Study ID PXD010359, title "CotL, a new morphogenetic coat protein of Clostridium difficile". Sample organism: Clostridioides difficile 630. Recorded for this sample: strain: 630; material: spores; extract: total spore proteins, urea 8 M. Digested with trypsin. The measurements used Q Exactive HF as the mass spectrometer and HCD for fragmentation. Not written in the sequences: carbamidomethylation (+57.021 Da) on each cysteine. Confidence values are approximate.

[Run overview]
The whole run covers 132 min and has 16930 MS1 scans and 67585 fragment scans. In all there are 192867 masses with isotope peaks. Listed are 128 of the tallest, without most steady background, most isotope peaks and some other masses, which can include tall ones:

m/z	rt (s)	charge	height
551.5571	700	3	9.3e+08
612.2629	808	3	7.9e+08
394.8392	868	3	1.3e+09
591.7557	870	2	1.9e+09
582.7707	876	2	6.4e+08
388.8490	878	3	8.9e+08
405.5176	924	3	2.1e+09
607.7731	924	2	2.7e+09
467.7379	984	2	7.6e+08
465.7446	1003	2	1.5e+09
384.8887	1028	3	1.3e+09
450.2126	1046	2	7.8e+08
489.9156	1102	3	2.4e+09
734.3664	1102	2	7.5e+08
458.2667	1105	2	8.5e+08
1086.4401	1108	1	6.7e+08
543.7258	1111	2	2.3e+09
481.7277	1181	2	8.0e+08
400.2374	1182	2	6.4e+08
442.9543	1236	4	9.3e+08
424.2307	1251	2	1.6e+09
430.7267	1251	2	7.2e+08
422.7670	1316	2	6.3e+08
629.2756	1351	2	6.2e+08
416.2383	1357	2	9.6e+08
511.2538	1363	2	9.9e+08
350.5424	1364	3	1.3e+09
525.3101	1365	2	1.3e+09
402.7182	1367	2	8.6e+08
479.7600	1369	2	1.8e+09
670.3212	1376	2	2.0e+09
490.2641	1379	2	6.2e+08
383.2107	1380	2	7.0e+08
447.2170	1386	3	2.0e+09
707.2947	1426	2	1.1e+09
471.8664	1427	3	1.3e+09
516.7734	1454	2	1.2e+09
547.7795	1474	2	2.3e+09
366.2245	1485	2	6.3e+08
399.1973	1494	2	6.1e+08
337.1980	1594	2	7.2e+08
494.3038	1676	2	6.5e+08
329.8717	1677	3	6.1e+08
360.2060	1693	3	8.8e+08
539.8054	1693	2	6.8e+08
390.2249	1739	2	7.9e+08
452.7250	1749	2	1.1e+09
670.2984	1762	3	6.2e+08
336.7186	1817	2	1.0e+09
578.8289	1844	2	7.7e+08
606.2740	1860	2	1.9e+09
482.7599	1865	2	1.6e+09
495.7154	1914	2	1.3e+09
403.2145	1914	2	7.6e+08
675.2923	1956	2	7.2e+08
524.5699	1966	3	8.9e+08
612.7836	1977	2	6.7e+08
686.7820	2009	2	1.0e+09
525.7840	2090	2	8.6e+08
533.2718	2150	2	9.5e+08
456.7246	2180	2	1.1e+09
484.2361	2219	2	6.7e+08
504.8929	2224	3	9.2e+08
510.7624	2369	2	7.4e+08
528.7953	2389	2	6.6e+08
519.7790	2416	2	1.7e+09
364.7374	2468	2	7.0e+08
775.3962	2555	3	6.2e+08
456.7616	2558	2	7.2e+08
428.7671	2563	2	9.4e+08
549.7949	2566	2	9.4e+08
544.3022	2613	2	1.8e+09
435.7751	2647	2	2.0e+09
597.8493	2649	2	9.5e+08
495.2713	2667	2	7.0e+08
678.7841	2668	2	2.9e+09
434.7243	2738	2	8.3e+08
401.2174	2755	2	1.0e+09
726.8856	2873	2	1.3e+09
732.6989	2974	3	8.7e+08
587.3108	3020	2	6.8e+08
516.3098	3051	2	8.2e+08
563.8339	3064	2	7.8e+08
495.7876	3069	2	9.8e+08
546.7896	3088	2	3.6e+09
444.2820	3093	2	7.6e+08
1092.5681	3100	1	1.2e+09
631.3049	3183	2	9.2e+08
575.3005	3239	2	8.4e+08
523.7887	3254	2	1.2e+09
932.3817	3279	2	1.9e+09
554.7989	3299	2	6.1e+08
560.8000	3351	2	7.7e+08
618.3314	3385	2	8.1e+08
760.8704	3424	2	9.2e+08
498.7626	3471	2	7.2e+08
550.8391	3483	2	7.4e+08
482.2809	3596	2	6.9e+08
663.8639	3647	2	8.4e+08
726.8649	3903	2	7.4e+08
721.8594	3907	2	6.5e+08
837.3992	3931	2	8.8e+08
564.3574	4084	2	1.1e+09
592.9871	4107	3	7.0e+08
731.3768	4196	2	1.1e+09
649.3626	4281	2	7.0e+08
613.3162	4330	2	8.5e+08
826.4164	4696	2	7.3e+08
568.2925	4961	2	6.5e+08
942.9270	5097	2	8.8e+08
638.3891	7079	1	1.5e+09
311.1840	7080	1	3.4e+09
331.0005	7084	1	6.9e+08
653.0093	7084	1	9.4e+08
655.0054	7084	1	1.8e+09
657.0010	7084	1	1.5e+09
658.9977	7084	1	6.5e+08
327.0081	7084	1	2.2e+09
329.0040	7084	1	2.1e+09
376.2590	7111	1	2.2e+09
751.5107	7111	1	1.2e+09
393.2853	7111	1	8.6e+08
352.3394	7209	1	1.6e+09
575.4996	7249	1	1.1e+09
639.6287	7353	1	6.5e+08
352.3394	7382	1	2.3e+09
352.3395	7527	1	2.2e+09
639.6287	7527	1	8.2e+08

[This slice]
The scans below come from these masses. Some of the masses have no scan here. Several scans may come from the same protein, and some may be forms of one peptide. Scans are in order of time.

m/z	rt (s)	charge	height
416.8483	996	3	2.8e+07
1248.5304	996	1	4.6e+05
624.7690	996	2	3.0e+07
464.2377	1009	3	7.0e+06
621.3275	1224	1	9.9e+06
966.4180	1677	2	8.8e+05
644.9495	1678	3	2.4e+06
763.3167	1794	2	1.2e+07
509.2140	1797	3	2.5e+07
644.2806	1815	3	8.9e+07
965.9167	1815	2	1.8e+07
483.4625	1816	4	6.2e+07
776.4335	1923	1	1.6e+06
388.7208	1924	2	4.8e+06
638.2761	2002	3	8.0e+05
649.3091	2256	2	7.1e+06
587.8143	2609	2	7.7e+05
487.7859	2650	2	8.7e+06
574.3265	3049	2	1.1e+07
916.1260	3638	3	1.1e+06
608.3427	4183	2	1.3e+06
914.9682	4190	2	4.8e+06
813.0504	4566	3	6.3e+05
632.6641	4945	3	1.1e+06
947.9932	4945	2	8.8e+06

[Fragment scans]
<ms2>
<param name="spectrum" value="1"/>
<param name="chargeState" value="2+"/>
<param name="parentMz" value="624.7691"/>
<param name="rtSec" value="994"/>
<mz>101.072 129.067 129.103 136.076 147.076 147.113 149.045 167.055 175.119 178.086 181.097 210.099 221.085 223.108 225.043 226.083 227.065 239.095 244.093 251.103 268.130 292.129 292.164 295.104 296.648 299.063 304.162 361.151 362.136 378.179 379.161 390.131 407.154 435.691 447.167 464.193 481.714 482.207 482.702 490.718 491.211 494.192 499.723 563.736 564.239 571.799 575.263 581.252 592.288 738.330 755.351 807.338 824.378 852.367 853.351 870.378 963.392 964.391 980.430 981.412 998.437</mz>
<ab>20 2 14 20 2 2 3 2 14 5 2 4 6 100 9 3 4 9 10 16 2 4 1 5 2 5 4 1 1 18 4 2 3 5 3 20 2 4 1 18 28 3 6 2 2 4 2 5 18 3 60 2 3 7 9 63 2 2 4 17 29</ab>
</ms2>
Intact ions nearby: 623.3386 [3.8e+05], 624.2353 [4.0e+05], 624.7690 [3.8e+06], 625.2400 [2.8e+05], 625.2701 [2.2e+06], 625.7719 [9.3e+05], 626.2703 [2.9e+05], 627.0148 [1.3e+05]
Peak annotations:
| m/z | ion |
|---|---|
| 175.119 | y1+ +R |
| 304.162 | y2+ +E |
| 464.193 | y3+ +C |
| 592.288 | y4+ +K |
| 296.648 | y4++ |
| 755.351 | y5+ +Y |
| 378.179 | y5++ |
| 870.378 | y6+ +N(deam) |
| 435.691 | y6++ |
| 998.437 | y7+ +Q |
| 499.723 | y7++ |
| 581.252 | y8++ +Y |
| 251.103 | b2+ +SY |
| 379.161 | b3+ +Q |
| 494.192 | b4+ +N(deam) |
| 447.167 | y3-NH3+ |
| 575.263 | y4-NH3+ |
| 738.330 | y5-NH3+ |
| 852.367 | y6-H2O+ |
| 853.351 | y6-NH3+ |
| 980.430 | y7-H2O+ |
| 981.412 | y7-NH3+ |
| 490.718 | y7-H2O++ |
| 491.211 | y7-NH3++ |
| 361.151 | b3-H2O+ |
| 362.136 | b3-NH3+ |
| 223.108 | a2+ |
| 244.093 | int QN(deam) |
| 292.129 | int YQ |
| 292.164 | int YK |
| 407.154 | int YQN(deam) |
| 101.072 | immonium Q |
| 136.076 | immonium Y |
Rank 1: SYQN(deam)YKCER
Estimated confidence: almost certain

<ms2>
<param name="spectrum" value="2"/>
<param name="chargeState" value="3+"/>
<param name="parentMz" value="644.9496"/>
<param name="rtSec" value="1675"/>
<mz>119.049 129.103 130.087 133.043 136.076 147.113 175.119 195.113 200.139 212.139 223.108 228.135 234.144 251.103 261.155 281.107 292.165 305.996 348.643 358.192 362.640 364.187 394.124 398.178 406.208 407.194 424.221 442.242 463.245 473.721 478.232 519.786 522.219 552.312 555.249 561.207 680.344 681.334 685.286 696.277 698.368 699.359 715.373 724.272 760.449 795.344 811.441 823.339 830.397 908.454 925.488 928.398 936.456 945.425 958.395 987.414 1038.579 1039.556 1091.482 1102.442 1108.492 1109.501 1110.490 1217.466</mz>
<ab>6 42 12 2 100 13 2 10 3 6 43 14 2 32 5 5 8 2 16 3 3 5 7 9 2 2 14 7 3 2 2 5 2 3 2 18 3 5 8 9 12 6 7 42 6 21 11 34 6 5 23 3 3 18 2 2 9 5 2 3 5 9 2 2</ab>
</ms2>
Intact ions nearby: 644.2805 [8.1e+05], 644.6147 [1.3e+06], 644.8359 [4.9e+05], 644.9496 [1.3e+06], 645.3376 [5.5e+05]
Peak annotations:
| m/z | ion |
|---|---|
| 147.113 | y1+ +K |
| 261.155 | y2+ +N |
| 424.221 | y3+ +Y |
| 552.312 | y4+ +K |
| 715.373 | y5+ +Y |
| 358.192 | y5++ |
| 830.397 | y6+ +D |
| 945.425 | y7+ +D |
| 1108.492 | y8+ +Y |
| 561.207 | b4+ |
| 281.107 | b4++ |
| 724.272 | b5+ +Y |
| 362.640 | b5++ |
| 823.339 | b6+ +V |
| 129.103 | y1-H2O+ |
| 130.087 | y1-NH3+ |
| 406.208 | y3-H2O+ |
| 407.194 | y3-NH3+ |
| 928.398 | y7-NH3+ |
| 133.043 | a1+ |
| 696.277 | a5+ |
| 795.344 | a6+ |
| 292.165 | int YK |
| 394.124 | int YDD |
| 522.219 | int DDYK |
| 136.076 | immonium Y |
| 1109.501 | y8+ isotope |
Rank 1: CERDYVYDDYKYNK at M+2
Estimated confidence: almost certain

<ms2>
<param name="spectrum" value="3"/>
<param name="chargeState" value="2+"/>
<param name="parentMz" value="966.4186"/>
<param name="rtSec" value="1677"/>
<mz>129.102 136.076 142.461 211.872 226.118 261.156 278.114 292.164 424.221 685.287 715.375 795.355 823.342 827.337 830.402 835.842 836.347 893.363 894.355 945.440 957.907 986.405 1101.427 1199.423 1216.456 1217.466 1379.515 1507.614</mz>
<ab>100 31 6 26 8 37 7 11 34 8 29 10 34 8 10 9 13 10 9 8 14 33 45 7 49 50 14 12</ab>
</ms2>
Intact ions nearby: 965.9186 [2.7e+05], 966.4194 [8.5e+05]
Peak annotations:
| m/z | ion |
|---|---|
| 261.156 | y2+ +NK |
| 424.221 | y3+ +Y |
| 715.375 | y5+ +YK |
| 830.402 | y6+ +D |
| 945.440 | y7+ +D |
| 823.342 | b6+ |
| 986.405 | b7+ +Y |
| 1101.427 | b8+ +D |
| 1216.456 | b9+ +D |
| 1379.515 | b10+ +Y |
| 1507.614 | b11+ +K |
| 835.842 | b12++ +Y |
| 129.102 | y1-H2O+ |
| 1199.423 | b9-NH3+ |
| 827.337 | b12-NH3++ |
| 278.114 | int YN |
| 292.164 | int YK |
| 136.076 | immonium Y |
| 836.347 | b12++ isotope |
| 1217.466 | b9+ isotope |
Rank 1: CERDYVYDDYKYNK at M+1
Estimated confidence: almost certain

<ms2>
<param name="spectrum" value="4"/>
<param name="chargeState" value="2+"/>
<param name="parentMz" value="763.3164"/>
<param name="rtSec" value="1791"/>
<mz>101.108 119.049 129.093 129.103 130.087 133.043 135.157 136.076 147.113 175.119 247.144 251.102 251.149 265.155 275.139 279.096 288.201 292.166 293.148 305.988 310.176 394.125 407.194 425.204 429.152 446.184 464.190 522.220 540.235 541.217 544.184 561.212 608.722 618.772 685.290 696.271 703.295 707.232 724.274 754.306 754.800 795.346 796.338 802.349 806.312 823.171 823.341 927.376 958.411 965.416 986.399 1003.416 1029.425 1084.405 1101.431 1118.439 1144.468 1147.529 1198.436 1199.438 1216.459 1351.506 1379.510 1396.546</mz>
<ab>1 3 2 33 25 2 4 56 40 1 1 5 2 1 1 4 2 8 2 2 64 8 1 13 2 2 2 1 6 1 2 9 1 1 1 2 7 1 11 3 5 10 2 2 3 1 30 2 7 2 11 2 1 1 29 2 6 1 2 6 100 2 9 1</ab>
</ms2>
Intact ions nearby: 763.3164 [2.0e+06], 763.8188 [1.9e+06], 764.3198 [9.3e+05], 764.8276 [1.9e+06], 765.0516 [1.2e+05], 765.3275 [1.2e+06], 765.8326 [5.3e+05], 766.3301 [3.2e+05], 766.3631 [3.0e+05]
Peak annotations:
| m/z | ion |
|---|---|
| 147.113 | y1+ +K |
| 310.176 | y2+ +Y |
| 425.204 | y3+ +D |
| 540.235 | y4+ +D |
| 703.295 | y5+ +Y |
| 802.349 | y6+ +V |
| 965.416 | y7+ +Y |
| 618.772 | y9++ +RD |
| 446.184 | b3+ +CER |
| 561.212 | b4+ +D |
| 724.274 | b5+ +Y |
| 823.341 | b6+ +V |
| 986.399 | b7+ +Y |
| 1101.431 | b8+ +D |
| 1216.459 | b9+ +D |
| 608.722 | b9++ |
| 1379.510 | b10+ +Y |
| 129.103 | y1-H2O+ |
| 130.087 | y1-NH3+ |
| 292.166 | y2-H2O+ |
| 293.148 | y2-NH3+ |
| 407.194 | y3-H2O+ |
| 522.220 | y4-H2O+ |
| 685.290 | y5-H2O+ |
| 429.152 | b3-NH3+ |
| 544.184 | b4-NH3+ |
| 707.232 | b5-NH3+ |
| 806.312 | b6-NH3+ |
| 1084.405 | b8-NH3+ |
| 1198.436 | b9-H2O+ |
| 1199.438 | b9-NH3+ |
| 133.043 | a1+ |
| 795.346 | a6+ |
| 958.411 | a7+ |
| 754.306 | precursor-H2O++ |
| 754.800 | precursor-NH3++ |
| 251.102 | int DY-CO |
| 279.096 | int DY |
| 394.125 | int YDD |
| 101.108 | immonium K |
| 136.076 | immonium Y |
Rank 1: CERDYVYDDYK
Estimated confidence: almost certain

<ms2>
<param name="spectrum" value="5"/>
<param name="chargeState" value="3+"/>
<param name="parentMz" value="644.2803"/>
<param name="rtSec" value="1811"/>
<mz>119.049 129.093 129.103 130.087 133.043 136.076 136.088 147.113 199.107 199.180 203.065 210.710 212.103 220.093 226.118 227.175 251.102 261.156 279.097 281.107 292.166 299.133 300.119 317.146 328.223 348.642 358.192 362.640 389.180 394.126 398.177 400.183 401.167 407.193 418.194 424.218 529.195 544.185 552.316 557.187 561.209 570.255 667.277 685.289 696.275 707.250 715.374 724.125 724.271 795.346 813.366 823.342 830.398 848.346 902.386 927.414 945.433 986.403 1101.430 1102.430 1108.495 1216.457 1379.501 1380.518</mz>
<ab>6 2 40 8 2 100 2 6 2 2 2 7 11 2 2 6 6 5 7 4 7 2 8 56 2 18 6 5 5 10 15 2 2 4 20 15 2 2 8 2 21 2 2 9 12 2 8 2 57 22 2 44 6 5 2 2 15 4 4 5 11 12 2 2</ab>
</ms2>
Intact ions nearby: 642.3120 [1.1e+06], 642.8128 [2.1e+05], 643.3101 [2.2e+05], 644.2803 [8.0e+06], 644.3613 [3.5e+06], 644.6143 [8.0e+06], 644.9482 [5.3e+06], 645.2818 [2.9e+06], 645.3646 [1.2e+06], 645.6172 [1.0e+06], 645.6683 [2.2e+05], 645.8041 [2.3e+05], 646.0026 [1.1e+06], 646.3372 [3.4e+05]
Relative to scan 4, the neutral mass is about 405.20 Da heavier. Recurring here: scan 4's b4+, b5+, b6+, b7+, b8+, b9+ and y1+. Shifted by that mass: that scan's y2+ to 715.374 (y5+ here), y3+ to 830.398 (y6+ here), y4+ to 945.433 (y7+ here), y5+ to 1108.495 (y8+ here).
Peak annotations:
| m/z | ion |
|---|---|
| 147.113 | y1+ +K |
| 261.156 | y2+ +N |
| 424.218 | y3+ +Y |
| 552.316 | y4+ +K |
| 715.374 | y5+ +Y |
| 358.192 | y5++ |
| 830.398 | y6+ +D |
| 945.433 | y7+ +D |
| 1108.495 | y8+ +Y |
| 561.209 | b4+ |
| 281.107 | b4++ |
| 724.271 | b5+ +Y |
| 362.640 | b5++ |
| 823.342 | b6+ +V |
| 986.403 | b7+ +Y |
| 1101.430 | b8+ +D |
| 1216.457 | b9+ +D |
| 129.103 | y1-H2O+ |
| 130.087 | y1-NH3+ |
| 407.193 | y3-NH3+ |
| 927.414 | y7-H2O+ |
| 544.185 | b4-NH3+ |
| 707.250 | b5-NH3+ |
| 133.043 | a1+ |
| 696.275 | a5+ |
| 795.346 | a6+ |
| 251.102 | int DY-CO |
| 279.097 | int DY |
| 292.166 | int YK |
| 394.126 | int YDD |
| 557.187 | int YDDY |
| 570.255 | int DYKY |
| 136.076 | immonium Y |
| 1102.430 | b8+ isotope |
Rank 1: CERDYVYDDYKYNK
Estimated confidence: almost certain

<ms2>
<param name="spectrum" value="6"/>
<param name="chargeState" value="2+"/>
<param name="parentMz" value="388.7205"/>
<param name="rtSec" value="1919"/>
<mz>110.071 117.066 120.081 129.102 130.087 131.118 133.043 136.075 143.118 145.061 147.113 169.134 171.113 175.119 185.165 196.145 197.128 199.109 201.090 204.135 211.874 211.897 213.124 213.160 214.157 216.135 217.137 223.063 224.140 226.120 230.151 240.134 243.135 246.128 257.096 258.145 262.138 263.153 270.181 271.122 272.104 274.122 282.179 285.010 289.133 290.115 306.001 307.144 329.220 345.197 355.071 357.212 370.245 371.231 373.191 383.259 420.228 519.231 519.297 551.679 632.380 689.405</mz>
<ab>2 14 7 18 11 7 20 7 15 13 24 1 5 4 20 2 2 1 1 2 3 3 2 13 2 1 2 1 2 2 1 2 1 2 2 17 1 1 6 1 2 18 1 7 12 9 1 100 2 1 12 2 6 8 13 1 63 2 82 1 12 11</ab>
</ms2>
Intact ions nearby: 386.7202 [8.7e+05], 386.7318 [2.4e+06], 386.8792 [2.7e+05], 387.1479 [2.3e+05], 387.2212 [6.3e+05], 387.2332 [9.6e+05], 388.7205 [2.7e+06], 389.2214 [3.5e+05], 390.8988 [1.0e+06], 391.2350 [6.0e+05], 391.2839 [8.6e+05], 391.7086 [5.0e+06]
Peak annotations:
| m/z | ion |
|---|---|
| 147.113 | y1+ +K |
| 307.144 | y2+ +C |
| 420.228 | y3+ +L |
| 519.297 | y4+ +V |
| 632.380 | y5+ +I |
| 689.405 | y6+ +G |
| 145.061 | b2+ +SG |
| 258.145 | b3+ +I |
| 357.212 | b4+ +V |
| 129.102 | y1-H2O+ |
| 130.087 | y1-NH3+ |
| 289.133 | y2-H2O+ |
| 290.115 | y2-NH3+ |
| 240.134 | b3-H2O+ |
| 117.066 | a2+ |
| 230.151 | a3+ |
| 329.220 | a4+ |
| 143.118 | int GI-CO |
| 171.113 | int GI |
| 185.165 | int IV-CO |
| 213.160 | int IV |
| 246.128 | int LC-CO |
| 270.181 | int GIV |
| 274.122 | int LC |
| 373.191 | int VLC |
| 133.043 | immonium C(cam) |
Rank 1: SGIVLCK
Estimated confidence: almost certain

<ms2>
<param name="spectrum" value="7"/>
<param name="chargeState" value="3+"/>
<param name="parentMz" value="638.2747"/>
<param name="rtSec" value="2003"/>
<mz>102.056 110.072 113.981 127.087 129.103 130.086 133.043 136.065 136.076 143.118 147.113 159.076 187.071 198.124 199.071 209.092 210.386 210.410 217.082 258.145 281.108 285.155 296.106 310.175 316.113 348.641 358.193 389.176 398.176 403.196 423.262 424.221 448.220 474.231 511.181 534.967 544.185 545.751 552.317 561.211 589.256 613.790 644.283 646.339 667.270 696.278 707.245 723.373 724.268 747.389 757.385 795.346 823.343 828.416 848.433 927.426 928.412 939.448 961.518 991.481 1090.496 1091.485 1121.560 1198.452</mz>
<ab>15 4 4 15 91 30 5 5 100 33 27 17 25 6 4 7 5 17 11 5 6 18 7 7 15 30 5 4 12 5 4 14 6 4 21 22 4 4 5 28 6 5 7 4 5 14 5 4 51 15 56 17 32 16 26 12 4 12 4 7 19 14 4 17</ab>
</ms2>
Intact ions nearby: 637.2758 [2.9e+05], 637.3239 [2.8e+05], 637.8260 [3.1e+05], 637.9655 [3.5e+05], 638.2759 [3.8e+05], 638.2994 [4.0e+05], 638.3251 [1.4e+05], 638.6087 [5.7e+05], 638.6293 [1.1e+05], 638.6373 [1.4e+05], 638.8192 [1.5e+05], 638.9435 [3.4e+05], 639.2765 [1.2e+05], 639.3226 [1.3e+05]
Peak annotations:
| m/z | ion |
|---|---|
| 147.113 | y1+ +K |
| 424.221 | y3+ +YN |
| 552.317 | y4+ +K |
| 358.193 | y5++ +Y |
| 927.426 | y7+ +D(-h2o)D |
| 1090.496 | y8+ +Y |
| 545.751 | y8++ |
| 561.211 | b4+ |
| 281.108 | b4++ |
| 724.268 | b5+ +Y |
| 823.343 | b6+ +V |
| 1198.452 | b9+ +YD(-h2o)D |
| 129.103 | y1-H2O+ |
| 130.086 | y1-NH3+ |
| 544.185 | b4-NH3+ |
| 707.245 | b5-NH3+ |
| 133.043 | a1+ |
| 696.278 | a5+ |
| 795.346 | a6+ |
| 102.056 | immonium E |
| 136.076 | immonium Y |
Rank 1: CERDYVYD(-h2o)DYKYNK
Estimated confidence: about even
Next best: CERDYVYDD(-h2o)YKYNK - about even

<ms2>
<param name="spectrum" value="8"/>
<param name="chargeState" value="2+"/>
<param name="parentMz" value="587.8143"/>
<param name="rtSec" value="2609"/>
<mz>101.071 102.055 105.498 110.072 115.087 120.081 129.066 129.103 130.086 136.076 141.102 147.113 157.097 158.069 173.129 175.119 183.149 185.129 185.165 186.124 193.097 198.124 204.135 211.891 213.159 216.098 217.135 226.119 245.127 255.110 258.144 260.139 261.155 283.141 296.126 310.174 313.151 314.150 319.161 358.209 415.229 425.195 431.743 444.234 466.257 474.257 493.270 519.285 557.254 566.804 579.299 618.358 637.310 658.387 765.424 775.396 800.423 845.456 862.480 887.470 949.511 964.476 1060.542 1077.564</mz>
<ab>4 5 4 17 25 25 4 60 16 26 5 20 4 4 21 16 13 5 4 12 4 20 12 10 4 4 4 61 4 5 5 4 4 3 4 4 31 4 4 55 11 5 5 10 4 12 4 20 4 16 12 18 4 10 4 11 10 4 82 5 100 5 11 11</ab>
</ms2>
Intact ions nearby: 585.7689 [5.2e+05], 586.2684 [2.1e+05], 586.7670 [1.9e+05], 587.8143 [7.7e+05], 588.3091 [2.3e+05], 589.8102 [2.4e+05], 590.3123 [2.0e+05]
Peak annotations:
| m/z | ion |
|---|---|
| 175.119 | y1+ +R |
| 519.285 | y5+ |
| 618.358 | y6+ +V |
| 765.424 | y7+ +F |
| 862.480 | y8+ +P |
| 431.743 | y8++ |
| 949.511 | y9+ +S |
| 1077.564 | y10+ +Q |
| 226.119 | b2+ +PQ |
| 313.151 | b3+ +S |
| 845.456 | y8-NH3+ |
| 466.257 | y9-H2O++ |
| 1060.542 | y10-NH3+ |
| 296.126 | b3-NH3+ |
| 198.124 | a2+ |
| 579.299 | precursor-NH3++ |
| 129.103 | int GV-CO |
| 157.097 | int GV |
| 216.098 | int QS |
| 217.135 | int PF-CO |
| 245.127 | int PF |
| 101.071 | immonium Q |
| 120.081 | immonium F |
Rank 1: PQSPFVTSGVR
Estimated confidence: almost certain

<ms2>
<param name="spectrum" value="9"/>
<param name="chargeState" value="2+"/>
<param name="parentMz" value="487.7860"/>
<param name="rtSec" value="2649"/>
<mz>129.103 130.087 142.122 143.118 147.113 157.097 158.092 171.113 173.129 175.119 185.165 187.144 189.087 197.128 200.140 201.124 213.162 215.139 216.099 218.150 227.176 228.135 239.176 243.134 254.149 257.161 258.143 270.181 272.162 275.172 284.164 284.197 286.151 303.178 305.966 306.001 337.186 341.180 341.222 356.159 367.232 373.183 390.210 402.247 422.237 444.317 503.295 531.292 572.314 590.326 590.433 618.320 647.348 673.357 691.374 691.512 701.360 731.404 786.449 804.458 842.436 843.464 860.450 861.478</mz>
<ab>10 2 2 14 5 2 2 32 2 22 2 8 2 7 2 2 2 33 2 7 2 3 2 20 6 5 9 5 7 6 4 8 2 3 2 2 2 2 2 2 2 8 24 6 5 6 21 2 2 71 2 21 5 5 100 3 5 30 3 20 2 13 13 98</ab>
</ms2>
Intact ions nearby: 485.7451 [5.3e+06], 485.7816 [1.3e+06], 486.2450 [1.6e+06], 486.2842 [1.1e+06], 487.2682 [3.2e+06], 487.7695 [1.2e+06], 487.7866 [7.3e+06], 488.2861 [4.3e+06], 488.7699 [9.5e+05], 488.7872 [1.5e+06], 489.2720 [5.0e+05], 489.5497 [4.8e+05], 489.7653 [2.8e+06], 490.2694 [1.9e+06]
Peak annotations:
| m/z | ion |
|---|---|
| 175.119 | y1+ +R |
| 303.178 | y2+ +Q |
| 390.210 | y3+ +S |
| 503.295 | y4+ +I |
| 590.326 | y5+ +S |
| 691.374 | y6+ +T |
| 804.458 | y7+ +L |
| 861.478 | y8+ +G |
| 171.113 | b2+ +IG |
| 284.197 | b3+ +L |
| 158.092 | y1-NH3+ |
| 286.151 | y2-NH3+ |
| 373.183 | y3-NH3+ |
| 572.314 | y5-H2O+ |
| 673.357 | y6-H2O+ |
| 337.186 | y6-H2O++ |
| 786.449 | y7-H2O+ |
| 843.464 | y8-H2O+ |
| 422.237 | y8-H2O++ |
| 367.232 | b4-H2O+ |
| 143.118 | a2+ |
| 173.129 | int SI-CO |
| 187.144 | int LT-CO |
| 189.087 | int TS |
| 197.128 | int LT-H2O |
| 201.124 | int SI |
| 215.139 | int LT |
| 216.099 | int SQ |
| 254.149 | int GLT-H2O |
| 272.162 | int GLT |
Rank 1: IGLTSISQR
Estimated confidence: almost certain

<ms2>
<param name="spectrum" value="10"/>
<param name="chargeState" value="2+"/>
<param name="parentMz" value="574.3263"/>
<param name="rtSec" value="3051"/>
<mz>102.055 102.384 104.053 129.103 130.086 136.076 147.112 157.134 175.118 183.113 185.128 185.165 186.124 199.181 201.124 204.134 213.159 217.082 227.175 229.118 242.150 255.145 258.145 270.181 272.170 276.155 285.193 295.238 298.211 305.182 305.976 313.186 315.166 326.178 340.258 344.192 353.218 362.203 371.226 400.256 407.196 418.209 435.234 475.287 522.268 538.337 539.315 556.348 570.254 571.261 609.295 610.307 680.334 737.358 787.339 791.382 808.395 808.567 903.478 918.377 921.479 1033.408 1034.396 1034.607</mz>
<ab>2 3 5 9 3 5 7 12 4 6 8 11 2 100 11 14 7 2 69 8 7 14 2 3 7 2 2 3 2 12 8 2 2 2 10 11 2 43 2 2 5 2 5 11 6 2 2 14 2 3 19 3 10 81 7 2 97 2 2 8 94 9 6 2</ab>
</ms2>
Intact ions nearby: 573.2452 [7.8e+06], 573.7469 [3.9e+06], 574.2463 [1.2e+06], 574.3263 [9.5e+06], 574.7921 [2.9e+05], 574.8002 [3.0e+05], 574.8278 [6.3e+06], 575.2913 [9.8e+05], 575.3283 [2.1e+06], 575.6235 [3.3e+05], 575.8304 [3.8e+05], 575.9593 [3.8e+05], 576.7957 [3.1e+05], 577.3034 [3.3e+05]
Peak annotations:
| m/z | ion |
|---|---|
| 175.118 | y1+ +R |
| 272.170 | y2+ +P |
| 435.234 | y3+ +Y |
| 522.268 | y4+ +S |
| 609.295 | y5+ +S |
| 680.334 | y6+ +A |
| 737.358 | y7+ +G |
| 808.395 | y8+ +A |
| 921.479 | y9+ +I |
| 227.175 | b2+ +LI |
| 340.258 | b3+ +I |
| 255.145 | y2-NH3+ |
| 418.209 | y3-NH3+ |
| 903.478 | y9-H2O+ |
| 199.181 | a2+ |
| 157.134 | int IA-CO |
| 185.128 | int IA |
| 242.150 | int IAG |
| 298.211 | int IIA |
| 313.186 | int IAGA |
| 136.076 | immonium Y |
Rank 1: LIIAGASSYPR
Estimated confidence: almost certain

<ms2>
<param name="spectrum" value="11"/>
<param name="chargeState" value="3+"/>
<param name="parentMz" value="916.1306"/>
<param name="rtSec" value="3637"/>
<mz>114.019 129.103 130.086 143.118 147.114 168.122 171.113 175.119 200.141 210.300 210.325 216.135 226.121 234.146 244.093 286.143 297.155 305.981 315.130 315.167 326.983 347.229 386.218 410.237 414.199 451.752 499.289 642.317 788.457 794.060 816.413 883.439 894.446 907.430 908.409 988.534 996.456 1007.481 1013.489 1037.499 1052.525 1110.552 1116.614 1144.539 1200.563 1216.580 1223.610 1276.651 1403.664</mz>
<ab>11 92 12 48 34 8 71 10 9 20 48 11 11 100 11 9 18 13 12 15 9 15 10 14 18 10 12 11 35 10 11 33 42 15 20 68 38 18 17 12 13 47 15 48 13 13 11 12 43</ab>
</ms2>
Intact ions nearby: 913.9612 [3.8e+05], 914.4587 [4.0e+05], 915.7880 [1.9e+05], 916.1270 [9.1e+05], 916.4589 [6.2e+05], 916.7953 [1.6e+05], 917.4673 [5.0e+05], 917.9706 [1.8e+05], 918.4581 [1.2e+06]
Peak annotations:
| m/z | ion |
|---|---|
| 147.114 | y1+ +K |
| 234.146 | y2+ +S |
| 347.229 | y3+ +I |
| 788.457 | y7+ |
| 988.534 | y9+ +AE |
| 1116.614 | y10+ +K |
| 1276.651 | y11+ +C |
| 1052.525 | y18++ |
| 1223.610 | y21++ +NID |
| 171.113 | b2+ +VA |
| 414.199 | b4+ +EN |
| 642.317 | b6+ +ID |
| 1013.489 | b9+ +NKE |
| 129.103 | y1-H2O+ |
| 130.086 | y1-NH3+ |
| 216.135 | y2-H2O+ |
| 386.218 | y7-NH3++ |
| 996.456 | b9-NH3+ |
| 143.118 | a2+ |
| 200.141 | int KA |
| 244.093 | int EN |
| 315.130 | int AEN |
Rank 1: VAENIDNKEVLDECKAEAQELISK at M+1
Estimated confidence: almost certain

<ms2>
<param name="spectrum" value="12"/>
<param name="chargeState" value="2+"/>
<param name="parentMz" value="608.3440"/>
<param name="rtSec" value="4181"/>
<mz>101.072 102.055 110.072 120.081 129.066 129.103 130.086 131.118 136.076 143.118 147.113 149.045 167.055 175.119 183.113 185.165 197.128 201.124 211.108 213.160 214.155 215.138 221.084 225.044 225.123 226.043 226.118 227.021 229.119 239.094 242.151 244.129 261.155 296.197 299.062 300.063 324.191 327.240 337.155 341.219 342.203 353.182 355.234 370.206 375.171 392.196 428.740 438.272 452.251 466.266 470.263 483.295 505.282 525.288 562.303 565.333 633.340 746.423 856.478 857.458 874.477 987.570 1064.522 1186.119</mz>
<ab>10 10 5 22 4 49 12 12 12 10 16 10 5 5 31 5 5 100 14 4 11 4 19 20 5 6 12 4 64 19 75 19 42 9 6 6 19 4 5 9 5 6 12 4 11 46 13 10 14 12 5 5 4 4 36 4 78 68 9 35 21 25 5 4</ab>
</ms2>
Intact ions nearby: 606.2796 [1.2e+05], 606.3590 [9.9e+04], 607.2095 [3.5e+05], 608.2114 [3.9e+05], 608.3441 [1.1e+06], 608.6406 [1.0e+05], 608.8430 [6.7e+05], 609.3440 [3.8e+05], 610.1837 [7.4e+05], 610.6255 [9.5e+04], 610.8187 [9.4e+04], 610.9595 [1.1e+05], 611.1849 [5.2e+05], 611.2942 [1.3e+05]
Peak annotations:
| m/z | ion |
|---|---|
| 147.113 | y1+ +K |
| 261.155 | y2+ +N |
| 392.196 | y3+ +M |
| 505.282 | y4+ +I |
| 562.303 | y5+ +G |
| 633.340 | y6+ +A |
| 746.423 | y7+ +I |
| 874.477 | y8+ +Q |
| 987.570 | y9+ +I |
| 229.119 | b2+ +EV |
| 342.203 | b3+ +I |
| 470.263 | b4+ +Q |
| 129.103 | y1-H2O+ |
| 130.086 | y1-NH3+ |
| 244.129 | y2-NH3+ |
| 375.171 | y3-NH3+ |
| 857.458 | y8-NH3+ |
| 211.108 | b2-H2O+ |
| 324.191 | b3-H2O+ |
| 452.251 | b4-H2O+ |
| 565.333 | b5-H2O+ |
| 102.055 | a1+ |
| 201.124 | a2+ |
| 129.066 | int AG |
| 185.165 | int VI-CO |
| 213.160 | int VI |
| 214.155 | int IQ-CO |
| 242.151 | int IQ |
| 341.219 | int VIQ |
| 355.234 | int IQI |
| 370.206 | int QIAG |
| 101.072 | immonium Q |
Rank 1: EVIQIAGIMNK
Estimated confidence: almost certain

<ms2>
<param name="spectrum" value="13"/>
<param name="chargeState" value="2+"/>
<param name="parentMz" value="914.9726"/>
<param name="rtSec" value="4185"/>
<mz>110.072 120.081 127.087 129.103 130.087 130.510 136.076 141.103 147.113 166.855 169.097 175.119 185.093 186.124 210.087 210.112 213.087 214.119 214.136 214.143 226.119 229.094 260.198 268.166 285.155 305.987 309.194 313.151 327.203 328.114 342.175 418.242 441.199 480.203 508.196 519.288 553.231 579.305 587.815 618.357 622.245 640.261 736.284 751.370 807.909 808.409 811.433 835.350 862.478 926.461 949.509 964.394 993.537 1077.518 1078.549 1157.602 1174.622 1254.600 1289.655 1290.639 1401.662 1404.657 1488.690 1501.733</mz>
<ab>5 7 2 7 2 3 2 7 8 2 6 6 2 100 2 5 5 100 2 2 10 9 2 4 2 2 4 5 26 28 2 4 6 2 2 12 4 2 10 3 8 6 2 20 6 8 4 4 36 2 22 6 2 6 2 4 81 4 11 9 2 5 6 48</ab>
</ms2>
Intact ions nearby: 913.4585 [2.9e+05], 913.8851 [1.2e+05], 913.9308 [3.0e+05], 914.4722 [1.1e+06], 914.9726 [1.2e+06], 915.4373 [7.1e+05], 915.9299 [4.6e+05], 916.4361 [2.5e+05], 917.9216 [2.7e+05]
Peak annotations:
| m/z | ion |
|---|---|
| 175.119 | y1+ +R |
| 418.242 | y4+ +SGV |
| 519.288 | y5+ +T |
| 618.357 | y6+ +V |
| 862.478 | y8+ +PF |
| 949.509 | y9+ +S |
| 1174.622 | y11+ +PQ |
| 587.815 | y11++ |
| 1289.655 | y12+ +D |
| 1501.733 | y14+ +PD |
| 807.909 | y15++ +I |
| 214.119 | b2+ +NV |
| 327.203 | b3+ +I |
| 751.370 | b7+ |
| 1157.602 | y11-NH3+ |
| 579.305 | y11-NH3++ |
| 309.194 | b3-H2O+ |
| 186.124 | a2+ |
| 185.093 | int SP |
| 213.087 | int PD |
| 226.119 | int PQ |
| 313.151 | int PQS |
| 328.114 | int PDD |
| 441.199 | int IPDD |
| 640.261 | int PDDPQS |
| 120.081 | immonium F |
| 808.409 | y15++ isotope |
Rank 1: NVIPDDPQSPFVTSGVR at M+1
Estimated confidence: highly likely

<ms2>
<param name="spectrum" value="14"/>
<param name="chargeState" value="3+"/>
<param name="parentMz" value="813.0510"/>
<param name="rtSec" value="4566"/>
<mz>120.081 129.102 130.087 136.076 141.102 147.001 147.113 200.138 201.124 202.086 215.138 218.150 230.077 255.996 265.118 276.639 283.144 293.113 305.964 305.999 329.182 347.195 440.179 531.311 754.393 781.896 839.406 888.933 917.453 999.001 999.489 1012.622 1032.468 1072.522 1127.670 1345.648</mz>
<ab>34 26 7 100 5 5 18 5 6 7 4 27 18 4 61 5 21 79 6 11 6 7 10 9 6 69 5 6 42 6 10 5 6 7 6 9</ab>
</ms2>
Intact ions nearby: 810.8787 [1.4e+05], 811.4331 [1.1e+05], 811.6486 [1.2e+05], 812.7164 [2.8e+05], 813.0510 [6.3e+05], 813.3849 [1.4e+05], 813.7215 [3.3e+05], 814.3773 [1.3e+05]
Peak annotations:
| m/z | ion |
|---|---|
| 147.113 | y1+ +K |
| 218.150 | y2+ +A |
| 347.195 | y3+ +E |
| 531.311 | y5+ +AL |
| 781.896 | y14++ |
| 839.406 | y15++ +D |
| 888.933 | y16++ +V |
| 917.453 | y17++ +G |
| 1072.522 | y19++ +FY |
| 293.113 | b2+ +YE |
| 440.179 | b3+ +F |
| 129.102 | y1-H2O+ |
| 130.087 | y1-NH3+ |
| 200.138 | y2-H2O+ |
| 201.124 | y2-NH3+ |
| 329.182 | y3-H2O+ |
| 265.118 | a2+ |
| 120.081 | immonium F |
| 136.076 | immonium Y |
Rank 1: YEFYGVDPNTGRIDYDALEAK at M+1
Estimated confidence: almost certain

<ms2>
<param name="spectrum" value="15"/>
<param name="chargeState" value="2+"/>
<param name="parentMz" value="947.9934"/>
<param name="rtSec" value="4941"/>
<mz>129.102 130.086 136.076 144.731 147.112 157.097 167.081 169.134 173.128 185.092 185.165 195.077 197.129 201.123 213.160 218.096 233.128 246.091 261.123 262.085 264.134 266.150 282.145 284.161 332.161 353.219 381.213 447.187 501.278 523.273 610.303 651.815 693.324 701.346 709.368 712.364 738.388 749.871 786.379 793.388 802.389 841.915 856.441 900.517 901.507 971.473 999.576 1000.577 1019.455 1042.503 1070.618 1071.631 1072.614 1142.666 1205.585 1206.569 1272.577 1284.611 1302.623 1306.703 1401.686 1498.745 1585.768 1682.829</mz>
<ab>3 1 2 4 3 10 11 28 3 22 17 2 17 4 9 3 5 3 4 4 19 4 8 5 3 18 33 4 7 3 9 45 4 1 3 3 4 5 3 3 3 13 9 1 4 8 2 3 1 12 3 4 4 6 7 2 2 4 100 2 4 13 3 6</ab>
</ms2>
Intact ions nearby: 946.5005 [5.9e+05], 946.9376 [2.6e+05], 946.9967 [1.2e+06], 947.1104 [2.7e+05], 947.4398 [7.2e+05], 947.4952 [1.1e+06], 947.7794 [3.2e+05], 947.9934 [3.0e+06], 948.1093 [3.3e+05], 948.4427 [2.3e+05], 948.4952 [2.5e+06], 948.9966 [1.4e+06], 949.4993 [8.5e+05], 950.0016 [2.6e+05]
Peak annotations:
| m/z | ion |
|---|---|
| 147.112 | y1+ +K |
| 523.273 | y5+ |
| 610.303 | y6+ +S |
| 709.368 | y7+ +V |
| 856.441 | y8+ +F |
| 971.473 | y9+ +D |
| 1042.503 | y10+ +A |
| 1205.585 | y11+ +Y |
| 1302.623 | y12+ +P |
| 651.815 | y12++ |
| 1401.686 | y13+ +V |
| 701.346 | y13++ |
| 1498.745 | y14+ +P |
| 749.871 | y14++ |
| 1585.768 | y15+ +S |
| 793.388 | y15++ |
| 1682.829 | y16+ +P |
| 841.915 | y16++ |
| 213.160 | b2+ +VI |
| 129.102 | y1-H2O+ |
| 130.086 | y1-NH3+ |
| 1284.611 | y12-H2O+ |
| 185.165 | a2+ |
| 157.097 | int PS-CO |
| 167.081 | int PS-H2O |
| 169.134 | int PV-CO |
| 185.092 | int PS |
| 197.129 | int PV |
| 233.128 | int PY-CO |
| 261.123 | int PY |
| 264.134 | int PSP-H2O |
| 266.150 | int SPV-H2O |
| 282.145 | int PSP |
| 284.161 | int SPV |
| 332.161 | int PYA |
| 381.213 | int PSPV |
| 447.187 | int PYAD |
| 693.324 | int PYADFV |
| 136.076 | immonium Y |
Rank 1: VIPSPVPYADFVSSSTTK
Estimated confidence: almost certain

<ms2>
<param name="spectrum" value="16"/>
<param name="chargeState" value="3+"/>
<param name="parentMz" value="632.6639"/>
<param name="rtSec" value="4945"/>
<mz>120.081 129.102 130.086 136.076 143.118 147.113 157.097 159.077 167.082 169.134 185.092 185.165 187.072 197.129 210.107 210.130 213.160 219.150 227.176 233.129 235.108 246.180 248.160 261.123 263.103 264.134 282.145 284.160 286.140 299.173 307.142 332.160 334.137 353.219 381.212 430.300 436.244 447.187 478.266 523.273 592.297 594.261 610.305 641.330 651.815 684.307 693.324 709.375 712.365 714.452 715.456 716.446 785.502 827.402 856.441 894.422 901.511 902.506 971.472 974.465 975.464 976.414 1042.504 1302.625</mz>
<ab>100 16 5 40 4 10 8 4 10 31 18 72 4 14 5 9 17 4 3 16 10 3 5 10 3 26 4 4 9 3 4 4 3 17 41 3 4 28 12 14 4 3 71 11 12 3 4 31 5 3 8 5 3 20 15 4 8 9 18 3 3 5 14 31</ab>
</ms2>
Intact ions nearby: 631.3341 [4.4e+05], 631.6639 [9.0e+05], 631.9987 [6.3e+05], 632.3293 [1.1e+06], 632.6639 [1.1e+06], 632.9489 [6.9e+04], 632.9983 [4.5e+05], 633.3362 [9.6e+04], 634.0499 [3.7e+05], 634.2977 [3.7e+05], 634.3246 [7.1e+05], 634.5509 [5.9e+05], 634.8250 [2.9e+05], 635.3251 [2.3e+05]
Peak annotations:
| m/z | ion |
|---|---|
| 147.113 | y1+ +K |
| 248.160 | y2+ +T |
| 436.244 | y4+ +ST |
| 523.273 | y5+ +S |
| 610.305 | y6+ +S |
| 709.375 | y7+ +V |
| 856.441 | y8+ +F |
| 971.472 | y9+ +D |
| 1042.504 | y10+ +A |
| 1302.625 | y12+ +PY |
| 651.815 | y12++ |
| 213.160 | b2+ +VI |
| 129.102 | y1-H2O+ |
| 130.086 | y1-NH3+ |
| 592.297 | y6-H2O+ |
| 185.165 | a2+ |
| 157.097 | int PS-CO |
| 159.077 | int AD-CO |
| 167.082 | int PS-H2O |
| 169.134 | int PV-CO |
| 185.092 | int PS |
| 187.072 | int AD |
| 197.129 | int PV |
| 233.129 | int PY-CO |
| 235.108 | int YA |
| 261.123 | int PY |
| 263.103 | int DF |
| 264.134 | int PSP-H2O |
| 282.145 | int PSP |
| 284.160 | int SPV |
| 332.160 | int PYA |
| 381.212 | int PSPV |
| 447.187 | int PYAD |
| 478.266 | int PSPVP |
| 594.261 | int PYADF |
| 641.330 | int PSPVPY |
| 693.324 | int PYADFV |
| 120.081 | immonium F |
| 136.076 | immonium Y |
Rank 1: VIPSPVPYADFVSSSTTK at M+1
Estimated confidence: almost certain

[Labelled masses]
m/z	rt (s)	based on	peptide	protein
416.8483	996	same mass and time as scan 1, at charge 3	SYQN(deam)YKCER	YmaF family (A0A031WGR9)
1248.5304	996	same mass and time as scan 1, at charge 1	SYQN(deam)YKCER	YmaF family (A0A031WGR9)
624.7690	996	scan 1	SYQN(deam)YKCER	YmaF family (A0A031WGR9)
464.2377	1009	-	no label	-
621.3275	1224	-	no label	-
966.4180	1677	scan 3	CERDYVYDDYKYNK at M+1	YmaF family (A0A031WGR9)
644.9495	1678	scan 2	CERDYVYDDYKYNK at M+2	YmaF family (A0A031WGR9)
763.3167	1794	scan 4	CERDYVYDDYK	YmaF family (A0A031WGR9)
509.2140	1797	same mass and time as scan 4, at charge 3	CERDYVYDDYK	YmaF family (A0A031WGR9)
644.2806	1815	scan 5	CERDYVYDDYKYNK	YmaF family (A0A031WGR9)
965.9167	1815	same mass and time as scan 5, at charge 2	CERDYVYDDYKYNK	YmaF family (A0A031WGR9)
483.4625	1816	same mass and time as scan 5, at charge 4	CERDYVYDDYKYNK	YmaF family (A0A031WGR9)
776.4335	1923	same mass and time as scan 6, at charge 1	SGIVLCK	glyA1
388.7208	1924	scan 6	SGIVLCK	glyA1
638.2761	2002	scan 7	CERDYVYD(-h2o)DYKYNK (site uncertain)	YmaF family (A0A031WGR9)
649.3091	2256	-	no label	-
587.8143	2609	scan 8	PQSPFVTSGVR	glyA1
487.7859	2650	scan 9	IGLTSISQR	glyA1
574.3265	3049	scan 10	LIIAGASSYPR	glyA1
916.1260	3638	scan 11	VAENIDNKEVLDECKAEAQELISK at M+1	glyA1
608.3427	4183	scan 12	EVIQIAGIMNK	glyA1
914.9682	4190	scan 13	NVIPDDPQSPFVTSGVR at M+1	glyA1
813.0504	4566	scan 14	YEFYGVDPNTGRIDYDALEAK at M+1	glyA1
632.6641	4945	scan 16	VIPSPVPYADFVSSSTTK at M+1	glyA1
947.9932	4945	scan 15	VIPSPVPYADFVSSSTTK	glyA1

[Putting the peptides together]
- Scans 1, 2, 3, 4, 5 and 7: 3 peptides of YmaF family (BN1095_1300077, A0A031WGR9). These scans cover residues 2-21 of its 134 residues.
- Scans 6, 8, 9, 10, 11, 12, 13, 14, 15 and 16: 9 peptides of 2-methylserine hydroxymethyltransferase (glyA1, Q183S3). These scans cover residues 139-159, 167-177, 210-227, 234-240, 342-367 and 373-407 of its 418 residues.